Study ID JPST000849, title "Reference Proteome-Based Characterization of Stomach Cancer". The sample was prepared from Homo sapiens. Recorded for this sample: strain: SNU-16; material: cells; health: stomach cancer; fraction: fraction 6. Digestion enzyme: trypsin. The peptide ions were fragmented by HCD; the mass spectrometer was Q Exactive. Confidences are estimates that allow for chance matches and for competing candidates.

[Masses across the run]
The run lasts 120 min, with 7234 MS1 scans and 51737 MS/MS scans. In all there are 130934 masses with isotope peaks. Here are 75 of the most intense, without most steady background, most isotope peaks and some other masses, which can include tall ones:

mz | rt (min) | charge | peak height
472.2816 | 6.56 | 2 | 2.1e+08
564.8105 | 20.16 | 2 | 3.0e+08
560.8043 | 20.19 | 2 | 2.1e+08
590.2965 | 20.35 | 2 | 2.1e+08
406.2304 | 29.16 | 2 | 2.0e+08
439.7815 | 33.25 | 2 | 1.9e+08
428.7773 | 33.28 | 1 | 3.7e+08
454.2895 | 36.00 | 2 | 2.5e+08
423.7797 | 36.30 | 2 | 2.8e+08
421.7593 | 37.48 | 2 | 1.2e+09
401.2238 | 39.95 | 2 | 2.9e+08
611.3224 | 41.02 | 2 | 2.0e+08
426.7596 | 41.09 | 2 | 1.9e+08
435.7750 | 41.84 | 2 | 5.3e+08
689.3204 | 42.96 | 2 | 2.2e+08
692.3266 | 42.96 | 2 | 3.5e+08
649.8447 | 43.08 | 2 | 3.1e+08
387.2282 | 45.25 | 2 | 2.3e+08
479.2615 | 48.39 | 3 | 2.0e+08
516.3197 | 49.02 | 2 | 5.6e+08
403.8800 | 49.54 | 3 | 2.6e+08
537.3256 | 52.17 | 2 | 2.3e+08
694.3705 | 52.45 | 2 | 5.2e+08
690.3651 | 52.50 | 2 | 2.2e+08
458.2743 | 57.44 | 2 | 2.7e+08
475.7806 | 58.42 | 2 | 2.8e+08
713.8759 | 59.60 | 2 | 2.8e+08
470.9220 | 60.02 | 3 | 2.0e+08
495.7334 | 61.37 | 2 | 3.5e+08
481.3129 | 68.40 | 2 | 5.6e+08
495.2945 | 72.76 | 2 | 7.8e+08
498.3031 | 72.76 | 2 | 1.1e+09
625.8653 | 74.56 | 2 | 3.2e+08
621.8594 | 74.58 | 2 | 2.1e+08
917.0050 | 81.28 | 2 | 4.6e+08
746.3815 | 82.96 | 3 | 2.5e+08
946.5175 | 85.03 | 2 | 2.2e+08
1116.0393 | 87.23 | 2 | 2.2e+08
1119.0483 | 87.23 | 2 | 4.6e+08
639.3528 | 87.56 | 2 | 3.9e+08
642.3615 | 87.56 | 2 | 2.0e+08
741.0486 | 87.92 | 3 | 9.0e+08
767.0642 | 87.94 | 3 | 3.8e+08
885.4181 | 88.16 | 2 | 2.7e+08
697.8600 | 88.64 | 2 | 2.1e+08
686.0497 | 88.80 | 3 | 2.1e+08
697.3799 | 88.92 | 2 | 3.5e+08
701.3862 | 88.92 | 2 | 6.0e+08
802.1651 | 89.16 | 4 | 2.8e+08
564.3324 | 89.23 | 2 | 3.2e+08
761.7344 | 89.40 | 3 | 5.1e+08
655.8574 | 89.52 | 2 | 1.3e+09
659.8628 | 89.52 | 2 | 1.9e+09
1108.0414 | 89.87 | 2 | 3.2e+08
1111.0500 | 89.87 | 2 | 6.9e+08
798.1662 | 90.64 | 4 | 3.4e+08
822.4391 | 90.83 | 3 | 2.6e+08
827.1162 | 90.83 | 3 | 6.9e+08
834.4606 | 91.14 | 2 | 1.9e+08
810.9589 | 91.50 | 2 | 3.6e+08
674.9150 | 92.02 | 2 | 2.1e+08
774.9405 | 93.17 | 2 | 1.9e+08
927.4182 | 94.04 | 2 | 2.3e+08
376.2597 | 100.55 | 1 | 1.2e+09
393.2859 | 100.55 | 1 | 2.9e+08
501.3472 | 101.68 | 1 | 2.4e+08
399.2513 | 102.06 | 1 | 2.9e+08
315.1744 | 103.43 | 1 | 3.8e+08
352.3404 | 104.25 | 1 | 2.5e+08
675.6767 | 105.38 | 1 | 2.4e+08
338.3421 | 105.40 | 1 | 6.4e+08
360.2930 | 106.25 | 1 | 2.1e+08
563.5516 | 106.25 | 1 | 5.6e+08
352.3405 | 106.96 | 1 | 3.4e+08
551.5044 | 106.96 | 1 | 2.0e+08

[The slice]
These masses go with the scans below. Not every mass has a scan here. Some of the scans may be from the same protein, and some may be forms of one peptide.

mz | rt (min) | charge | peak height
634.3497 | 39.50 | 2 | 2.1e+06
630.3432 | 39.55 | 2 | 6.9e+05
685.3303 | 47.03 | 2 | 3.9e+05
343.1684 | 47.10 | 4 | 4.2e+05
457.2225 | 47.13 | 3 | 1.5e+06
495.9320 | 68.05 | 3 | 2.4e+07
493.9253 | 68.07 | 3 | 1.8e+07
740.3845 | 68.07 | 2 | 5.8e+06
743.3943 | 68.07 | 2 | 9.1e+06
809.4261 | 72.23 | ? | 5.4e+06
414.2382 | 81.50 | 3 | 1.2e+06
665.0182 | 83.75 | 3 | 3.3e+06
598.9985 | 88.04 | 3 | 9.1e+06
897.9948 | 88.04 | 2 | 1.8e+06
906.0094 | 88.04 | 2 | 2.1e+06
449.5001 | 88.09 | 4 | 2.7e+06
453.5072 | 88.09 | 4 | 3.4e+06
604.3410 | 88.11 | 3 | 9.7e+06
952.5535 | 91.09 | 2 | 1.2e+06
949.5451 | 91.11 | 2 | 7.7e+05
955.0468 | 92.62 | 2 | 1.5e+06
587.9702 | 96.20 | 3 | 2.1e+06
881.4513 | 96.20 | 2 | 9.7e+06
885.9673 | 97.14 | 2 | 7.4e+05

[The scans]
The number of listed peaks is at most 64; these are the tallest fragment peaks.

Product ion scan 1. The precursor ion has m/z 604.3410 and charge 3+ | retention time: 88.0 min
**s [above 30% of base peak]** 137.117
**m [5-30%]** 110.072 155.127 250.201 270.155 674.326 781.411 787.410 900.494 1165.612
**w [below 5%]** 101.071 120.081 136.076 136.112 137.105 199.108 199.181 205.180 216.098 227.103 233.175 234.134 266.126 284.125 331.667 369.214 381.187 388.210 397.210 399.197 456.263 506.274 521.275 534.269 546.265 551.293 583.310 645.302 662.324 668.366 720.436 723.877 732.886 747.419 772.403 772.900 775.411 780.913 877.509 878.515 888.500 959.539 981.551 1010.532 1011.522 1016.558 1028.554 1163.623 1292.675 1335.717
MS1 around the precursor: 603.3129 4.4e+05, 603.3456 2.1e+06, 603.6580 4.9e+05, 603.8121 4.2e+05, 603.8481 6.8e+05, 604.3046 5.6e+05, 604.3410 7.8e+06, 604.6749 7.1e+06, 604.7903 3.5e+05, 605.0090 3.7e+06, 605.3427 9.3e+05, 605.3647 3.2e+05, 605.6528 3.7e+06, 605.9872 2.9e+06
Peak annotations: [(155.13, "y(1)"), (270.16, "y(2)"), (399.20, "y(3)"), (546.27, "y(4)"), (674.33, "y(6)"), (787.41, "y(7)"), (900.49, "y(8)"), (1028.55, "y(9)"), (1165.61, "y(10)"), (583.31, "y(10)++"), (1335.72, "y(12)"), (668.37, "y(12)++"), (732.89, "y(13)++"), (781.41, "y(14)++"), (521.28, "y(14)+++"), (250.20, "b(2)"), (456.26, "b(8)++"), (137.12, "y(1)-H2O"), (381.19, "y(3)-H2O"), (1011.52, "y(9)-NH3"), (723.88, "y(13)-H2O++"), (772.40, "y(14)-H2O++"), (772.90, "y(14)-NH3++"), (233.18, "b(2)-NH3"), (199.11, "internal PE-CO"), (227.10, "internal PE"), (266.13, "internal HQ"), (284.13, "internal PEG"), (397.21, "internal PEGL"), (534.27, "internal PEGLH"), (662.32, "internal PEGLHQ"), (101.07, "imm Q"), (110.07, "imm H"), (120.08, "imm F")]
Possible peptides:
  LK(+8)PEGLHQLLAGFEDK(+8) (99%)
From: Inosine triphosphate pyrophosphatase (ITPA, Q9BY32)

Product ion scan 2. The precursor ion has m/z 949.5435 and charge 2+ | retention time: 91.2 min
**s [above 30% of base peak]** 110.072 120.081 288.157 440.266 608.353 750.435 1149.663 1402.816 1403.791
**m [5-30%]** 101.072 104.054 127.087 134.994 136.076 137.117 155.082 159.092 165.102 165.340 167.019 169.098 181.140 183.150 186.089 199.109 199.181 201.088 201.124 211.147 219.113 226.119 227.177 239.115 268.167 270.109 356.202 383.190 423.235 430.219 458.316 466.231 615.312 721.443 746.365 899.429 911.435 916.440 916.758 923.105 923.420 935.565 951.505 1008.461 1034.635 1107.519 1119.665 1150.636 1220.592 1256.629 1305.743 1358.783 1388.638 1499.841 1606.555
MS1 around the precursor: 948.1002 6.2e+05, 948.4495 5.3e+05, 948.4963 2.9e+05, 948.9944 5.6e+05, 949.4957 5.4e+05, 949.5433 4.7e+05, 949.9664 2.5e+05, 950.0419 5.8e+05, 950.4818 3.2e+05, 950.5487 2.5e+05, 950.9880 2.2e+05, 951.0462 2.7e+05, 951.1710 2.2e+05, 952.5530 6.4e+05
Peak annotations: [(440.27, "y(4)"), (608.35, "y(6)"), (721.44, "y(7)"), (935.57, "y(9)"), (1034.64, "y(10)"), (1149.66, "y(11)"), (1305.74, "y(13)"), (1402.82, "y(14)"), (1499.84, "y(15)"), (750.44, "y(15)++"), (227.18, "b(2)"), (423.24, "y(4)-NH3"), (199.18, "a(2)"), (270.11, "internal DGP"), (466.23, "internal PPGVD")]
Possible peptides:
  LLDGPPGVDVTLLPAPPAR (99%)
From: Transforming acidic coiled-coil-containing protein 2 (TACC2, O95359)

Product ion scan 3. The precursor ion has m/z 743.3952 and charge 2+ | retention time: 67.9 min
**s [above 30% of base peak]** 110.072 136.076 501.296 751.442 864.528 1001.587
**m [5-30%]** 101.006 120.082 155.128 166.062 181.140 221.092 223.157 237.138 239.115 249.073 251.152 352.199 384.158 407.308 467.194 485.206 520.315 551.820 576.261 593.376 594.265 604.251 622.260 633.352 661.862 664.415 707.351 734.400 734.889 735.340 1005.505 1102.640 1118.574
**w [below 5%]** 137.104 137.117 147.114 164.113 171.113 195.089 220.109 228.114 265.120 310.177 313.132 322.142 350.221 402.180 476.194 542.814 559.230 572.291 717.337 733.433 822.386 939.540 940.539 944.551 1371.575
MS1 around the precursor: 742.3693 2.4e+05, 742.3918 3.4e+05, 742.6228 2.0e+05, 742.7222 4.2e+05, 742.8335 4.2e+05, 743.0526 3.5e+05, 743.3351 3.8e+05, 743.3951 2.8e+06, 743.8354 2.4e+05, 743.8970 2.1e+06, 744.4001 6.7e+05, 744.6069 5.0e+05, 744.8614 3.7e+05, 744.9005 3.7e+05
Peak annotations: [(181.14, "y(1)"), (407.31, "y(3)"), (593.38, "y(5)"), (664.42, "y(6)"), (751.44, "y(7)"), (864.53, "y(8)"), (1001.59, "y(9)"), (501.30, "y(9)++"), (1102.64, "y(10)"), (551.82, "y(10)++"), (633.35, "y(11)++"), (661.86, "y(12)++"), (221.09, "b(2)"), (384.16, "b(3)"), (485.21, "b(4)"), (622.26, "b(5)"), (735.34, "b(6)"), (822.39, "b(7)"), (164.11, "y(1)-NH3"), (733.43, "y(7)-H2O"), (542.81, "y(10)-H2O++"), (467.19, "b(4)-H2O"), (604.25, "b(5)-H2O"), (717.34, "b(6)-H2O"), (594.27, "a(5)"), (707.35, "a(6)"), (734.89, "precursor-NH3++"), (223.16, "internal HL-CO"), (239.12, "internal TH"), (251.15, "internal HL"), (265.12, "internal YT"), (322.14, "internal GYT"), (352.20, "internal THL"), (402.18, "internal YTH"), (110.07, "imm H"), (136.08, "imm Y")]
Possible peptides:
  YGYTHLSAGELLR(+6) (99%)
From: UMP-CMP kinase (CMPK1, P30085)

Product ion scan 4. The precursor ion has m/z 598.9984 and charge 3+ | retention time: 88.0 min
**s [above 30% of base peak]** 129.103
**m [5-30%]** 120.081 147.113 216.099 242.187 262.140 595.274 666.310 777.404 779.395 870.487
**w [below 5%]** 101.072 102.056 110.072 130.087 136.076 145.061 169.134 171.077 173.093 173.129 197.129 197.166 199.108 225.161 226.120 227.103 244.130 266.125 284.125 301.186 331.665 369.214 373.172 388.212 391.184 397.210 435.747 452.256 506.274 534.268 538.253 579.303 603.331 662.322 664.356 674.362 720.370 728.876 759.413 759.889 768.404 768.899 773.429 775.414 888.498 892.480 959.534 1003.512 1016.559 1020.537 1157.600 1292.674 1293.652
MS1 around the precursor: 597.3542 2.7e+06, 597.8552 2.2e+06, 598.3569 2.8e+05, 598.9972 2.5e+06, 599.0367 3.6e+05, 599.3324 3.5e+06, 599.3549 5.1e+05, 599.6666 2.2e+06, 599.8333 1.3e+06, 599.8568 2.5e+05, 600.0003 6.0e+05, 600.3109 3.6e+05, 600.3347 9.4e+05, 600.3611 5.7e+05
Peak annotations: [(147.11, "y(1)"), (262.14, "y(2)"), (391.18, "y(3)"), (538.25, "y(4)"), (595.27, "y(5)"), (666.31, "y(6)"), (779.40, "y(7)"), (892.48, "y(8)"), (1020.54, "y(9)"), (1157.60, "y(10)"), (579.30, "y(10)++"), (664.36, "y(12)++"), (728.88, "y(13)++"), (777.40, "y(14)++"), (242.19, "b(2)"), (452.26, "b(8)++"), (129.10, "y(1)-H2O"), (130.09, "y(1)-NH3"), (244.13, "y(2)-H2O"), (373.17, "y(3)-H2O"), (1003.51, "y(9)-NH3"), (720.37, "y(13)-NH3++"), (768.40, "y(14)-H2O++"), (225.16, "b(2)-NH3"), (284.13, "internal PEG"), (397.21, "internal PEGL"), (534.27, "internal PEGLH"), (101.07, "imm Q"), (102.06, "imm E"), (110.07, "imm H"), (120.08, "imm F"), (768.90, "y(14)-H2O++ M+1")]
Possible peptides:
  LKPEGLHQLLAGFEDK (99%)
From: Inosine triphosphate pyrophosphatase (ITPA, Q9BY32)

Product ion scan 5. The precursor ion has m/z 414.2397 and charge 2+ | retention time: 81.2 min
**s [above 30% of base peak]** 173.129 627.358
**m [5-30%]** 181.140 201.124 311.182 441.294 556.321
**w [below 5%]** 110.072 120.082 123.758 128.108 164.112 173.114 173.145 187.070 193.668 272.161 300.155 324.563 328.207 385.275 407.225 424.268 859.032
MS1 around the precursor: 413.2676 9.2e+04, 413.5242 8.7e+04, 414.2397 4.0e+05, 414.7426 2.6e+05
Peak annotations: [(181.14, "y(1)"), (328.21, "y(2)"), (441.29, "y(3)"), (556.32, "y(4)"), (627.36, "y(5)"), (201.12, "b(2)"), (272.16, "b(3)"), (164.11, "y(1)-NH3"), (311.18, "y(2)-NH3"), (424.27, "y(3)-NH3"), (173.13, "a(2)"), (187.07, "internal AD"), (300.16, "internal LAD"), (120.08, "imm F")]
Possible peptides:
  SLADLFR(+6) (99%)
From: Transforming acidic coiled-coil-containing protein 2 (TACC2, O95359)

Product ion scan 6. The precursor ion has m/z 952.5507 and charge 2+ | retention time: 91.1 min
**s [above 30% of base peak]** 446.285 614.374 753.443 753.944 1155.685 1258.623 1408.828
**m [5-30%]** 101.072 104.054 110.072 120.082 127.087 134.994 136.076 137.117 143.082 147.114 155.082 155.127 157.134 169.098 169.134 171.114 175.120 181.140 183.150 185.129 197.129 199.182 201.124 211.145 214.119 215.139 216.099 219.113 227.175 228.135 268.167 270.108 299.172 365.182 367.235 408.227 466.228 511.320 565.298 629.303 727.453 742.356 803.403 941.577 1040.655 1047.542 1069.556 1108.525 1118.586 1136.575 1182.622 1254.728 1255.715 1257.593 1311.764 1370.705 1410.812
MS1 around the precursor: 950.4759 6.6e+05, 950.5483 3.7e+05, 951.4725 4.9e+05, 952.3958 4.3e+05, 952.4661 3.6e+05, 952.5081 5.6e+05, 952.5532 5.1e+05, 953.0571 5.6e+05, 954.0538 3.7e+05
Against scan 2, this peptide measures about 6.01 Da heavier. Shared peaks include scan 2's b(2). Shifted by that mass: scan 2's y(4) to 446.29, y(6) to 614.37, y(7) to 727.45, y(9) to 941.58, y(10) to 1040.66.
Peak annotations: [(181.14, "y(1)"), (446.29, "y(4)"), (614.37, "y(6)"), (727.45, "y(7)"), (941.58, "y(9)"), (1040.66, "y(10)"), (1155.69, "y(11)"), (1254.73, "y(12)"), (1311.76, "y(13)"), (1408.83, "y(14)"), (753.44, "y(15)++"), (227.18, "b(2)"), (199.18, "a(2)"), (270.11, "internal DGP"), (466.23, "internal PPGVD"), (565.30, "internal PPGVDV"), (753.94, "y(15)++ M+1")]
Possible peptides:
  LLDGPPGVDVTLLPAPPAR(+6) (99%)
From: Transforming acidic coiled-coil-containing protein 2 (TACC2, O95359)

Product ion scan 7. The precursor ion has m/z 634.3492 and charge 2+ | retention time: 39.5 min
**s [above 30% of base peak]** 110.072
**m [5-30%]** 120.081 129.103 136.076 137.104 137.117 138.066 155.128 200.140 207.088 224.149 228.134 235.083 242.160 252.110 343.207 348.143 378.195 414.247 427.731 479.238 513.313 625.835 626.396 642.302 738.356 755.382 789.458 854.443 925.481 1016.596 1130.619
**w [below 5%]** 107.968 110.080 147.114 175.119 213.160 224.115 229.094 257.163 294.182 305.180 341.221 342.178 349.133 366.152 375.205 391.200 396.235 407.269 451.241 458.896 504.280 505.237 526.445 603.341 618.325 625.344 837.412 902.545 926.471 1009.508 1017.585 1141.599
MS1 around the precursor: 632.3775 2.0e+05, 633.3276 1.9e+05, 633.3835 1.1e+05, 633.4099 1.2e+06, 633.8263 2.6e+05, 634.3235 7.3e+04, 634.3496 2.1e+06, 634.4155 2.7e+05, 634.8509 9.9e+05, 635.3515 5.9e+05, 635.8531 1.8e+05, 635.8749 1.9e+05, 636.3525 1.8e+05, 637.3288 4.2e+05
Peak annotations: [(155.13, "y(1)"), (242.16, "y(2)"), (343.21, "y(3)"), (414.25, "y(4)"), (513.31, "y(5)"), (257.16, "y(5)++"), (626.40, "y(6)"), (789.46, "y(7)"), (902.55, "y(8)"), (1016.60, "y(9)"), (1130.62, "y(10)"), (252.11, "b(2)"), (366.15, "b(3)"), (479.24, "b(4)"), (642.30, "b(5)"), (755.38, "b(6)"), (378.20, "b(6)++"), (854.44, "b(7)"), (427.73, "b(7)++"), (925.48, "b(8)"), (137.12, "y(1)-H2O"), (224.15, "y(2)-H2O"), (396.24, "y(4)-H2O"), (235.08, "b(2)-NH3"), (348.14, "b(3)-H2O"), (738.36, "b(6)-NH3"), (1009.51, "b(9)-NH3"), (224.12, "a(2)"), (451.24, "a(4)"), (625.34, "precursor-H2O++"), (625.84, "precursor-NH3++"), (200.14, "internal NL-CO"), (213.16, "internal LV"), (228.13, "internal NL"), (229.09, "internal NN"), (342.18, "internal NNL"), (391.20, "internal NLY"), (504.28, "internal NLYL"), (110.07, "imm H"), (136.08, "imm Y")]
Possible peptides:
  HNNLYLVATSK(+8) (99%)
From: AP-1 complex subunit mu-1 (AP1M1, Q9BXS5)

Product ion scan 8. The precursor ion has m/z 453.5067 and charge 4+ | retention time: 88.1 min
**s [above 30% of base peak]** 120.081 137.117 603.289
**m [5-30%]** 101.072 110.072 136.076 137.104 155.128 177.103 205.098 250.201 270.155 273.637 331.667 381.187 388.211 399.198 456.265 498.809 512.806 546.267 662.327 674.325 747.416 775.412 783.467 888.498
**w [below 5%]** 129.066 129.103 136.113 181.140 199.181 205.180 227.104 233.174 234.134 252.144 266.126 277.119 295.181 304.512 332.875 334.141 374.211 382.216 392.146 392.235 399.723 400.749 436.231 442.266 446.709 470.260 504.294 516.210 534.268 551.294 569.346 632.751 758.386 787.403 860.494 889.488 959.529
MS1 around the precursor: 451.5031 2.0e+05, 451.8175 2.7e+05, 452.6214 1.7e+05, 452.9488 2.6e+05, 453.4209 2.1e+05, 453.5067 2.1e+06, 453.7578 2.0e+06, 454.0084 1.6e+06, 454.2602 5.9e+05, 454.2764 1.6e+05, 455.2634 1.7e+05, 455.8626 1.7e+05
The same neutral mass as scan 1, in a different charge state and at about the same time. Recurring here: scan 1's b(2), b(8)++, y(1), y(2), y(3), y(4), y(6) and y(7).
Peak annotations: [(155.13, "y(1)"), (270.16, "y(2)"), (399.20, "y(3)"), (546.27, "y(4)"), (273.64, "y(4)++"), (603.29, "y(5)"), (674.33, "y(6)"), (787.40, "y(7)"), (250.20, "b(2)"), (783.47, "b(7)"), (392.24, "b(7)++"), (456.27, "b(8)++"), (304.51, "b(8)+++"), (512.81, "b(9)++"), (569.35, "b(10)++"), (137.12, "y(1)-H2O"), (252.14, "y(2)-H2O"), (381.19, "y(3)-H2O"), (233.17, "b(2)-NH3"), (504.29, "b(9)-NH3++"), (129.07, "internal AG"), (177.10, "internal GF-CO"), (205.10, "internal GF"), (227.10, "internal PE"), (266.13, "internal HQ"), (277.12, "internal FE"), (334.14, "internal GFE"), (392.15, "internal FED"), (436.23, "internal GLHQ"), (534.27, "internal PEGLH"), (662.33, "internal PEGLHQ"), (101.07, "imm Q"), (110.07, "imm H"), (120.08, "imm F")]
Possible peptides:
  LK(+8)PEGLHQLLAGFEDK(+8) (99%)
From: Inosine triphosphate pyrophosphatase (ITPA, Q9BY32)

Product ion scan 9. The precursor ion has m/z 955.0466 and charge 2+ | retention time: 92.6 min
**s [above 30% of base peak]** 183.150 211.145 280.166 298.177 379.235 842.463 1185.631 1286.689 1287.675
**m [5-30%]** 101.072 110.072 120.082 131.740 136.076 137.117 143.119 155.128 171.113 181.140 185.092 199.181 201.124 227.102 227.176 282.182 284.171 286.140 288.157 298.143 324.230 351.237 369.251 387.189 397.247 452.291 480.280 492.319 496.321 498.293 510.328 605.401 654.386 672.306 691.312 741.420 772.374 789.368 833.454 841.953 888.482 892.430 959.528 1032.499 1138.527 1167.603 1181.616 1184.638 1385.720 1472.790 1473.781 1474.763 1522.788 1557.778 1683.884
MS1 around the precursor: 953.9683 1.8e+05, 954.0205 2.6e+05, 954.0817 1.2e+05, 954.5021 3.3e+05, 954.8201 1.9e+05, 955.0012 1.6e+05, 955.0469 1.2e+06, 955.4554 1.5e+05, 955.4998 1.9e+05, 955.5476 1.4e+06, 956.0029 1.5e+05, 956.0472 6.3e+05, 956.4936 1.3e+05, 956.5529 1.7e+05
Peak annotations: [(155.13, "y(1)"), (284.17, "y(2)"), (397.25, "y(3)"), (496.32, "y(4)"), (654.39, "y(6)"), (741.42, "y(7)"), (888.48, "y(8)"), (959.53, "y(9)"), (1185.63, "y(11)"), (1286.69, "y(12)"), (1385.72, "y(13)"), (1472.79, "y(14)"), (841.95, "y(16)++"), (227.18, "b(2)"), (324.23, "b(3)"), (137.12, "y(1)-H2O"), (1167.60, "y(11)-H2O"), (833.45, "y(16)-NH3++"), (605.40, "b(6)-H2O"), (199.18, "a(2)"), (280.17, "internal PLS-H2O"), (288.16, "internal SVT"), (298.18, "internal PLS"), (498.29, "internal PLSVT"), (120.08, "imm F"), (1473.78, "y(14) M+1")]
Possible peptides:
  LLPLSVTPEAFSGTVIEK(+8) (99%)
From: Unconventional prefoldin RPB5 interactor 1 (URI1, O94763)

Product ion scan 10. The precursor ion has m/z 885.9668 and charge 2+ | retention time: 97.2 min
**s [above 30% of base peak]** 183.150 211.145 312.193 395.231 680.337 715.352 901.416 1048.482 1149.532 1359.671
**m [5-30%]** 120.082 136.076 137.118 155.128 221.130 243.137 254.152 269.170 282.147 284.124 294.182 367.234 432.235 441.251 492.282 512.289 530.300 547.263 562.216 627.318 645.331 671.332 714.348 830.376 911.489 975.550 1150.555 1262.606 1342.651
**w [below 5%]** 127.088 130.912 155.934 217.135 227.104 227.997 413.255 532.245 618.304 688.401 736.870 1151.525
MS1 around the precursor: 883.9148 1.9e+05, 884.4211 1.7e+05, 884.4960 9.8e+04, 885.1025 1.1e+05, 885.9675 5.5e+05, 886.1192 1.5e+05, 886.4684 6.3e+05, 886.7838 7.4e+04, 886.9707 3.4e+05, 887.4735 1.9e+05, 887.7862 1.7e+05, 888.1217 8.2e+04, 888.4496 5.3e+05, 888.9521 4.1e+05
Peak annotations: [(155.13, "y(1)"), (269.17, "y(2)"), (432.24, "y(3)"), (547.26, "y(4)"), (618.30, "y(5)"), (715.35, "y(6)"), (830.38, "y(7)"), (901.42, "y(8)"), (1048.48, "y(9)"), (1149.53, "y(10)"), (1262.61, "y(11)"), (1359.67, "y(12)"), (680.34, "y(12)++"), (137.12, "y(1)-H2O"), (1342.65, "y(12)-NH3"), (671.33, "y(12)-H2O++"), (282.15, "b(3)-NH3"), (395.23, "b(4)-NH3"), (492.28, "b(5)-NH3"), (183.15, "internal LP-CO"), (211.15, "internal LP"), (284.12, "internal ADP"), (294.18, "internal PLT-H2O"), (312.19, "internal PLT"), (530.30, "internal PLTFA"), (120.08, "imm F"), (136.08, "imm Y")]
Possible peptides:
  QGLLPLTFADPADYNK(+8) (99%)
From: Aconitate hydratase, mitochondrial (ACO2, Q99798)

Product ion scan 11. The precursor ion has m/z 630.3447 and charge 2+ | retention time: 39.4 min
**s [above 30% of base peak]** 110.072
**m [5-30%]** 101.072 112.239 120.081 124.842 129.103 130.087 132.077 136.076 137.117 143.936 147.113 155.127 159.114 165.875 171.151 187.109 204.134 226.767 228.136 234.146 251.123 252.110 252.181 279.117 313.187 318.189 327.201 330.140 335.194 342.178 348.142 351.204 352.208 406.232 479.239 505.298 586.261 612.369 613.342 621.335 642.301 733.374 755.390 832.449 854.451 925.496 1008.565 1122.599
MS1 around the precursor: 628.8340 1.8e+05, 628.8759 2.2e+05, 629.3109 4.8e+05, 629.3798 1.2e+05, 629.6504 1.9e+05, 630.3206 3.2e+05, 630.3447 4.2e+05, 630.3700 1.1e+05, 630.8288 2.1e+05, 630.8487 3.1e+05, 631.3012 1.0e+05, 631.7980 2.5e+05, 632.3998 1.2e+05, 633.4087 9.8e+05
Against scan 7, the neutral mass is about 8.01 Da lighter. Shared peaks include scan 7's b(2), b(4), b(5), b(6), b(7) and b(8). Shifted by that mass: scan 7's y(1) to 147.11, y(2) to 234.15, y(3) to 335.19, y(4) to 406.23, y(5) to 505.30.
Peak annotations: [(147.11, "y(1)"), (234.15, "y(2)"), (335.19, "y(3)"), (406.23, "y(4)"), (505.30, "y(5)"), (1008.57, "y(9)"), (252.11, "b(2)"), (479.24, "b(4)"), (642.30, "b(5)"), (755.39, "b(6)"), (854.45, "b(7)"), (925.50, "b(8)"), (129.10, "y(1)-H2O"), (130.09, "y(1)-NH3"), (348.14, "b(3)-H2O"), (621.34, "precursor-H2O++"), (228.14, "internal NL"), (342.18, "internal NNL"), (110.07, "imm H"), (136.08, "imm Y")]
Possible peptides:
  HNNLYLVATSK (99%)
From: AP-1 complex subunit mu-1 (AP1M1, Q9BXS5)

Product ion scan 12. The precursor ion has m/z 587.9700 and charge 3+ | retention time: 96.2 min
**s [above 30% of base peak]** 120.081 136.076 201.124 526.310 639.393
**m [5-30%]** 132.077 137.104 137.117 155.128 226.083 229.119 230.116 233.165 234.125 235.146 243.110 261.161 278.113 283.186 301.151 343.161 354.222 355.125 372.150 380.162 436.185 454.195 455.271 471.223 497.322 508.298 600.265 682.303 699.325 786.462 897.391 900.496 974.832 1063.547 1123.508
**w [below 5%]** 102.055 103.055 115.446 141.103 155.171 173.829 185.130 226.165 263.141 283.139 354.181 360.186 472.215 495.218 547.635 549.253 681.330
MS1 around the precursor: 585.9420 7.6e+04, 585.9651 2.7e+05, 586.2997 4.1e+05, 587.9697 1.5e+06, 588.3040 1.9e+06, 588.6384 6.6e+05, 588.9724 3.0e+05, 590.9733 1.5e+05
Peak annotations: [(155.13, "y(1)"), (226.17, "y(2)"), (283.19, "y(3)"), (354.22, "y(4)"), (455.27, "y(5)"), (526.31, "y(6)"), (639.39, "y(7)"), (786.46, "y(8)"), (900.50, "y(9)"), (229.12, "b(2)"), (343.16, "b(3)"), (471.22, "b(4)"), (600.27, "b(5)"), (699.33, "b(6)"), (1123.51, "b(9)"), (137.12, "y(1)-H2O"), (508.30, "y(6)-H2O"), (454.20, "b(4)-NH3"), (681.33, "b(6)-H2O"), (682.30, "b(6)-NH3"), (201.12, "a(2)"), (185.13, "internal LA"), (230.12, "internal TAG"), (233.17, "internal FL-CO"), (235.15, "internal VY-CO"), (243.11, "internal NQ"), (261.16, "internal FL"), (263.14, "internal VY"), (278.11, "internal YN"), (301.15, "internal ATAG"), (372.15, "internal NQE"), (102.06, "imm E"), (120.08, "imm F"), (136.08, "imm Y")]
Possible peptides:
  DINQEVYNFLATAGAK(+8) (99%)
From: Aconitate hydratase, mitochondrial (ACO2, Q99798)

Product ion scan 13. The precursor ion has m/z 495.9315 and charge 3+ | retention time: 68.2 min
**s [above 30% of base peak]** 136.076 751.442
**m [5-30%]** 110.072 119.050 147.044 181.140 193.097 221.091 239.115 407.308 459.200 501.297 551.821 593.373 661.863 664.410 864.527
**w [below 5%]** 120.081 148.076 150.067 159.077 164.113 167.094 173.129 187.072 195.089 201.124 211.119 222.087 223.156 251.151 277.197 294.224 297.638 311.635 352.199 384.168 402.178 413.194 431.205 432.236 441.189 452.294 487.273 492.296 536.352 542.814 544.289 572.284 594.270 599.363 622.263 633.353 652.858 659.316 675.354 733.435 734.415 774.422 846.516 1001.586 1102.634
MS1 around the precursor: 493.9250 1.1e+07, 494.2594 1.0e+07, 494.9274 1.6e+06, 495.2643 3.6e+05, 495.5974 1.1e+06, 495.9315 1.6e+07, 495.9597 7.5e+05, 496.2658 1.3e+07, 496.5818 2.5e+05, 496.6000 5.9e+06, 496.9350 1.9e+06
Same neutral mass as scan 3, at another charge and at about the same time. Shared peaks include that scan's y(7), y(8), y(9), y(9)++, y(10), y(10)++, y(11)++ and y(12)++.
Peak annotations: [(181.14, "y(1)"), (294.22, "y(2)"), (407.31, "y(3)"), (536.35, "y(4)"), (593.37, "y(5)"), (664.41, "y(6)"), (751.44, "y(7)"), (864.53, "y(8)"), (1001.59, "y(9)"), (501.30, "y(9)++"), (1102.63, "y(10)"), (551.82, "y(10)++"), (633.35, "y(11)++"), (661.86, "y(12)++"), (221.09, "b(2)"), (622.26, "b(5)"), (311.64, "b(5)++"), (164.11, "y(1)-NH3"), (277.20, "y(2)-NH3"), (733.44, "y(7)-H2O"), (734.42, "y(7)-NH3"), (846.52, "y(8)-H2O"), (492.30, "y(9)-H2O++"), (542.81, "y(10)-H2O++"), (652.86, "y(12)-H2O++"), (193.10, "a(2)"), (594.27, "a(5)"), (159.08, "internal SA"), (173.13, "internal LS-CO"), (187.07, "internal GE"), (201.12, "internal LS"), (211.12, "internal TH-CO"), (223.16, "internal HL-CO"), (239.12, "internal TH"), (251.15, "internal HL"), (352.20, "internal THL"), (384.17, "internal YTH-H2O"), (402.18, "internal YTH"), (459.20, "internal GYTH"), (110.07, "imm H"), (136.08, "imm Y")]
Possible peptides:
  YGYTHLSAGELLR(+6) (99%)
From: UMP-CMP kinase (CMPK1, P30085)

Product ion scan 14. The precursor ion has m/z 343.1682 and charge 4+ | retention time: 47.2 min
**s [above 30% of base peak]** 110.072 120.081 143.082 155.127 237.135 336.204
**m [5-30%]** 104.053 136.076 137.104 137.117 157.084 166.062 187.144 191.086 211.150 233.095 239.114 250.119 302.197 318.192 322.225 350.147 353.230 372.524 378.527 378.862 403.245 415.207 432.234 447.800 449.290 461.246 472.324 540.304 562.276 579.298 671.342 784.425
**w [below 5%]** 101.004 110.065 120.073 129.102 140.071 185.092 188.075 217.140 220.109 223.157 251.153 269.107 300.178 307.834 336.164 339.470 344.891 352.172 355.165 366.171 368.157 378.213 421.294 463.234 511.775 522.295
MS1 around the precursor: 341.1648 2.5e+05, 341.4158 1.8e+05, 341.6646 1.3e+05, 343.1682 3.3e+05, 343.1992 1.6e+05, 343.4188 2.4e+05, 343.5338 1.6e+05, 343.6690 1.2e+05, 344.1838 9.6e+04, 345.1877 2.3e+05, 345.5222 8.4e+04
Peak annotations: [(155.13, "y(1)"), (302.20, "y(2)"), (403.25, "y(3)"), (540.30, "y(4)"), (671.34, "y(5)"), (784.43, "y(6)"), (461.25, "y(7)++"), (307.83, "y(7)+++"), (511.78, "y(8)++"), (137.12, "y(1)-H2O"), (522.30, "y(4)-H2O"), (191.09, "a(2)"), (350.15, "internal ETH-H2O"), (368.16, "internal ETH"), (104.05, "imm M"), (110.07, "imm H"), (120.08, "imm F")]
Possible peptides:
  SMETHIMHTFK(+8) (98%)
From: Riboflavin kinase (RFK, Q969G6)

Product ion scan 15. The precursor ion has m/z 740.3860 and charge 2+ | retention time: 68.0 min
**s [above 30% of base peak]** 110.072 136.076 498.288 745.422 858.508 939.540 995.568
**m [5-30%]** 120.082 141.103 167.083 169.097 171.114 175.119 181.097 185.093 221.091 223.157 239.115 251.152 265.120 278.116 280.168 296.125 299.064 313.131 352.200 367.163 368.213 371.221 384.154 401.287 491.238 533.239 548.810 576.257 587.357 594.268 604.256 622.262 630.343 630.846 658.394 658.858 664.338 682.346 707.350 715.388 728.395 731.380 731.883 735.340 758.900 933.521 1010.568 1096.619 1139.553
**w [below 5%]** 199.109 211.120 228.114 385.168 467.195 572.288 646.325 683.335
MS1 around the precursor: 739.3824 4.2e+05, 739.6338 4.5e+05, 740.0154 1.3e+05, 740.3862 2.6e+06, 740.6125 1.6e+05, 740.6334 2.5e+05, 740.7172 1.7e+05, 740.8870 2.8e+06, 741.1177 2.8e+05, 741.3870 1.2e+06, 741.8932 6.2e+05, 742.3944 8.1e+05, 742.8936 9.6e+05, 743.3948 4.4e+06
Compared with scan 13, this peptide measures about 6.02 Da lighter. Recurring here: that scan's b(2) and b(5). Shifted by that mass: that scan's y(1) to 175.12, y(3) to 401.29, y(5) to 587.36, y(6) to 658.39, y(7) to 745.42.
Peak annotations: [(175.12, "y(1)"), (401.29, "y(3)"), (587.36, "y(5)"), (658.39, "y(6)"), (745.42, "y(7)"), (858.51, "y(8)"), (995.57, "y(9)"), (498.29, "y(9)++"), (1096.62, "y(10)"), (548.81, "y(10)++"), (630.34, "y(11)++"), (658.86, "y(12)++"), (221.09, "b(2)"), (384.15, "b(3)"), (622.26, "b(5)"), (735.34, "b(6)"), (728.40, "y(7)-NH3"), (467.20, "b(4)-H2O"), (604.26, "b(5)-H2O"), (594.27, "a(5)"), (707.35, "a(6)"), (731.38, "precursor-H2O++"), (731.88, "precursor-NH3++"), (211.12, "internal TH-CO"), (223.16, "internal HL-CO"), (239.12, "internal TH"), (251.15, "internal HL"), (265.12, "internal YT"), (352.20, "internal THL"), (110.07, "imm H"), (136.08, "imm Y"), (630.85, "y(11)++ M+1")]
Possible peptides:
  YGYTHLSAGELLR (99%)
From: UMP-CMP kinase (CMPK1, P30085)

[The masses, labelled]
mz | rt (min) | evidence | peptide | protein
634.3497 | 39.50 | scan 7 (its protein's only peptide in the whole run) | HNNLYLVATSK(+8) | AP1M1 (rests on one peptide)
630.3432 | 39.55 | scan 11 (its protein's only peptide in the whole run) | HNNLYLVATSK | AP1M1 (rests on one peptide)
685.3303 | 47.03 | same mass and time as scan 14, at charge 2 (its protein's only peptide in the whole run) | SMETHIMHTFK(+8) | RFK (rests on one peptide)
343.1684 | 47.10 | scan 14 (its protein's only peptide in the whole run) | SMETHIMHTFK(+8) | RFK (rests on one peptide)
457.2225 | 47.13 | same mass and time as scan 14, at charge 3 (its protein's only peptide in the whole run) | SMETHIMHTFK(+8) | RFK (rests on one peptide)
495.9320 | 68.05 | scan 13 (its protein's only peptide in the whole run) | YGYTHLSAGELLR(+6) | CMPK1 (rests on one peptide)
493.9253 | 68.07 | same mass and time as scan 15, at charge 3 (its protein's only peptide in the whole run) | YGYTHLSAGELLR | CMPK1 (rests on one peptide)
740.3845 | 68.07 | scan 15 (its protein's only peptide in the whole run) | YGYTHLSAGELLR | CMPK1 (rests on one peptide)
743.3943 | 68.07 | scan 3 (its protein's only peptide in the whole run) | YGYTHLSAGELLR(+6) | CMPK1 (rests on one peptide)
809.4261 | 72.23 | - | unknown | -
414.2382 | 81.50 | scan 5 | SLADLFR(+6) | TACC2
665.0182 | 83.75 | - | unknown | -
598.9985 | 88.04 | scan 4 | LKPEGLHQLLAGFEDK | ITPA
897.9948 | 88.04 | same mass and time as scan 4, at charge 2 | LKPEGLHQLLAGFEDK | ITPA
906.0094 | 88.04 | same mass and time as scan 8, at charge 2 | LK(+8)PEGLHQLLAGFEDK(+8) | ITPA
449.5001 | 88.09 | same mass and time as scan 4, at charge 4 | LKPEGLHQLLAGFEDK | ITPA
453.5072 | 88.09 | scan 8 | LK(+8)PEGLHQLLAGFEDK(+8) | ITPA
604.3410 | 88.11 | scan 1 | LK(+8)PEGLHQLLAGFEDK(+8) | ITPA
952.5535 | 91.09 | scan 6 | LLDGPPGVDVTLLPAPPAR(+6) | TACC2
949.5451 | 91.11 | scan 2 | LLDGPPGVDVTLLPAPPAR | TACC2
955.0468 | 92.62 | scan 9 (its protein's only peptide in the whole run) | LLPLSVTPEAFSGTVIEK(+8) | URI1 (rests on one peptide)
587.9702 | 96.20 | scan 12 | DINQEVYNFLATAGAK(+8) | ACO2
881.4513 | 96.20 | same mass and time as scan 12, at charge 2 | DINQEVYNFLATAGAK(+8) | ACO2
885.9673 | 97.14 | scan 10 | QGLLPLTFADPADYNK(+8) | ACO2

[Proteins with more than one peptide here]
- Scans 2, 5 and 6: 2 peptides of Transforming acidic coiled-coil-containing protein 2 (TACC2, O95359). These scans cover residues 1451-1469 and 2831-2837 of its 2948 residues.
- Scans 10 and 12: 2 peptides of Aconitate hydratase, mitochondrial (ACO2, Q99798). These scans cover residues 145-160 and 702-717 of its 780 residues.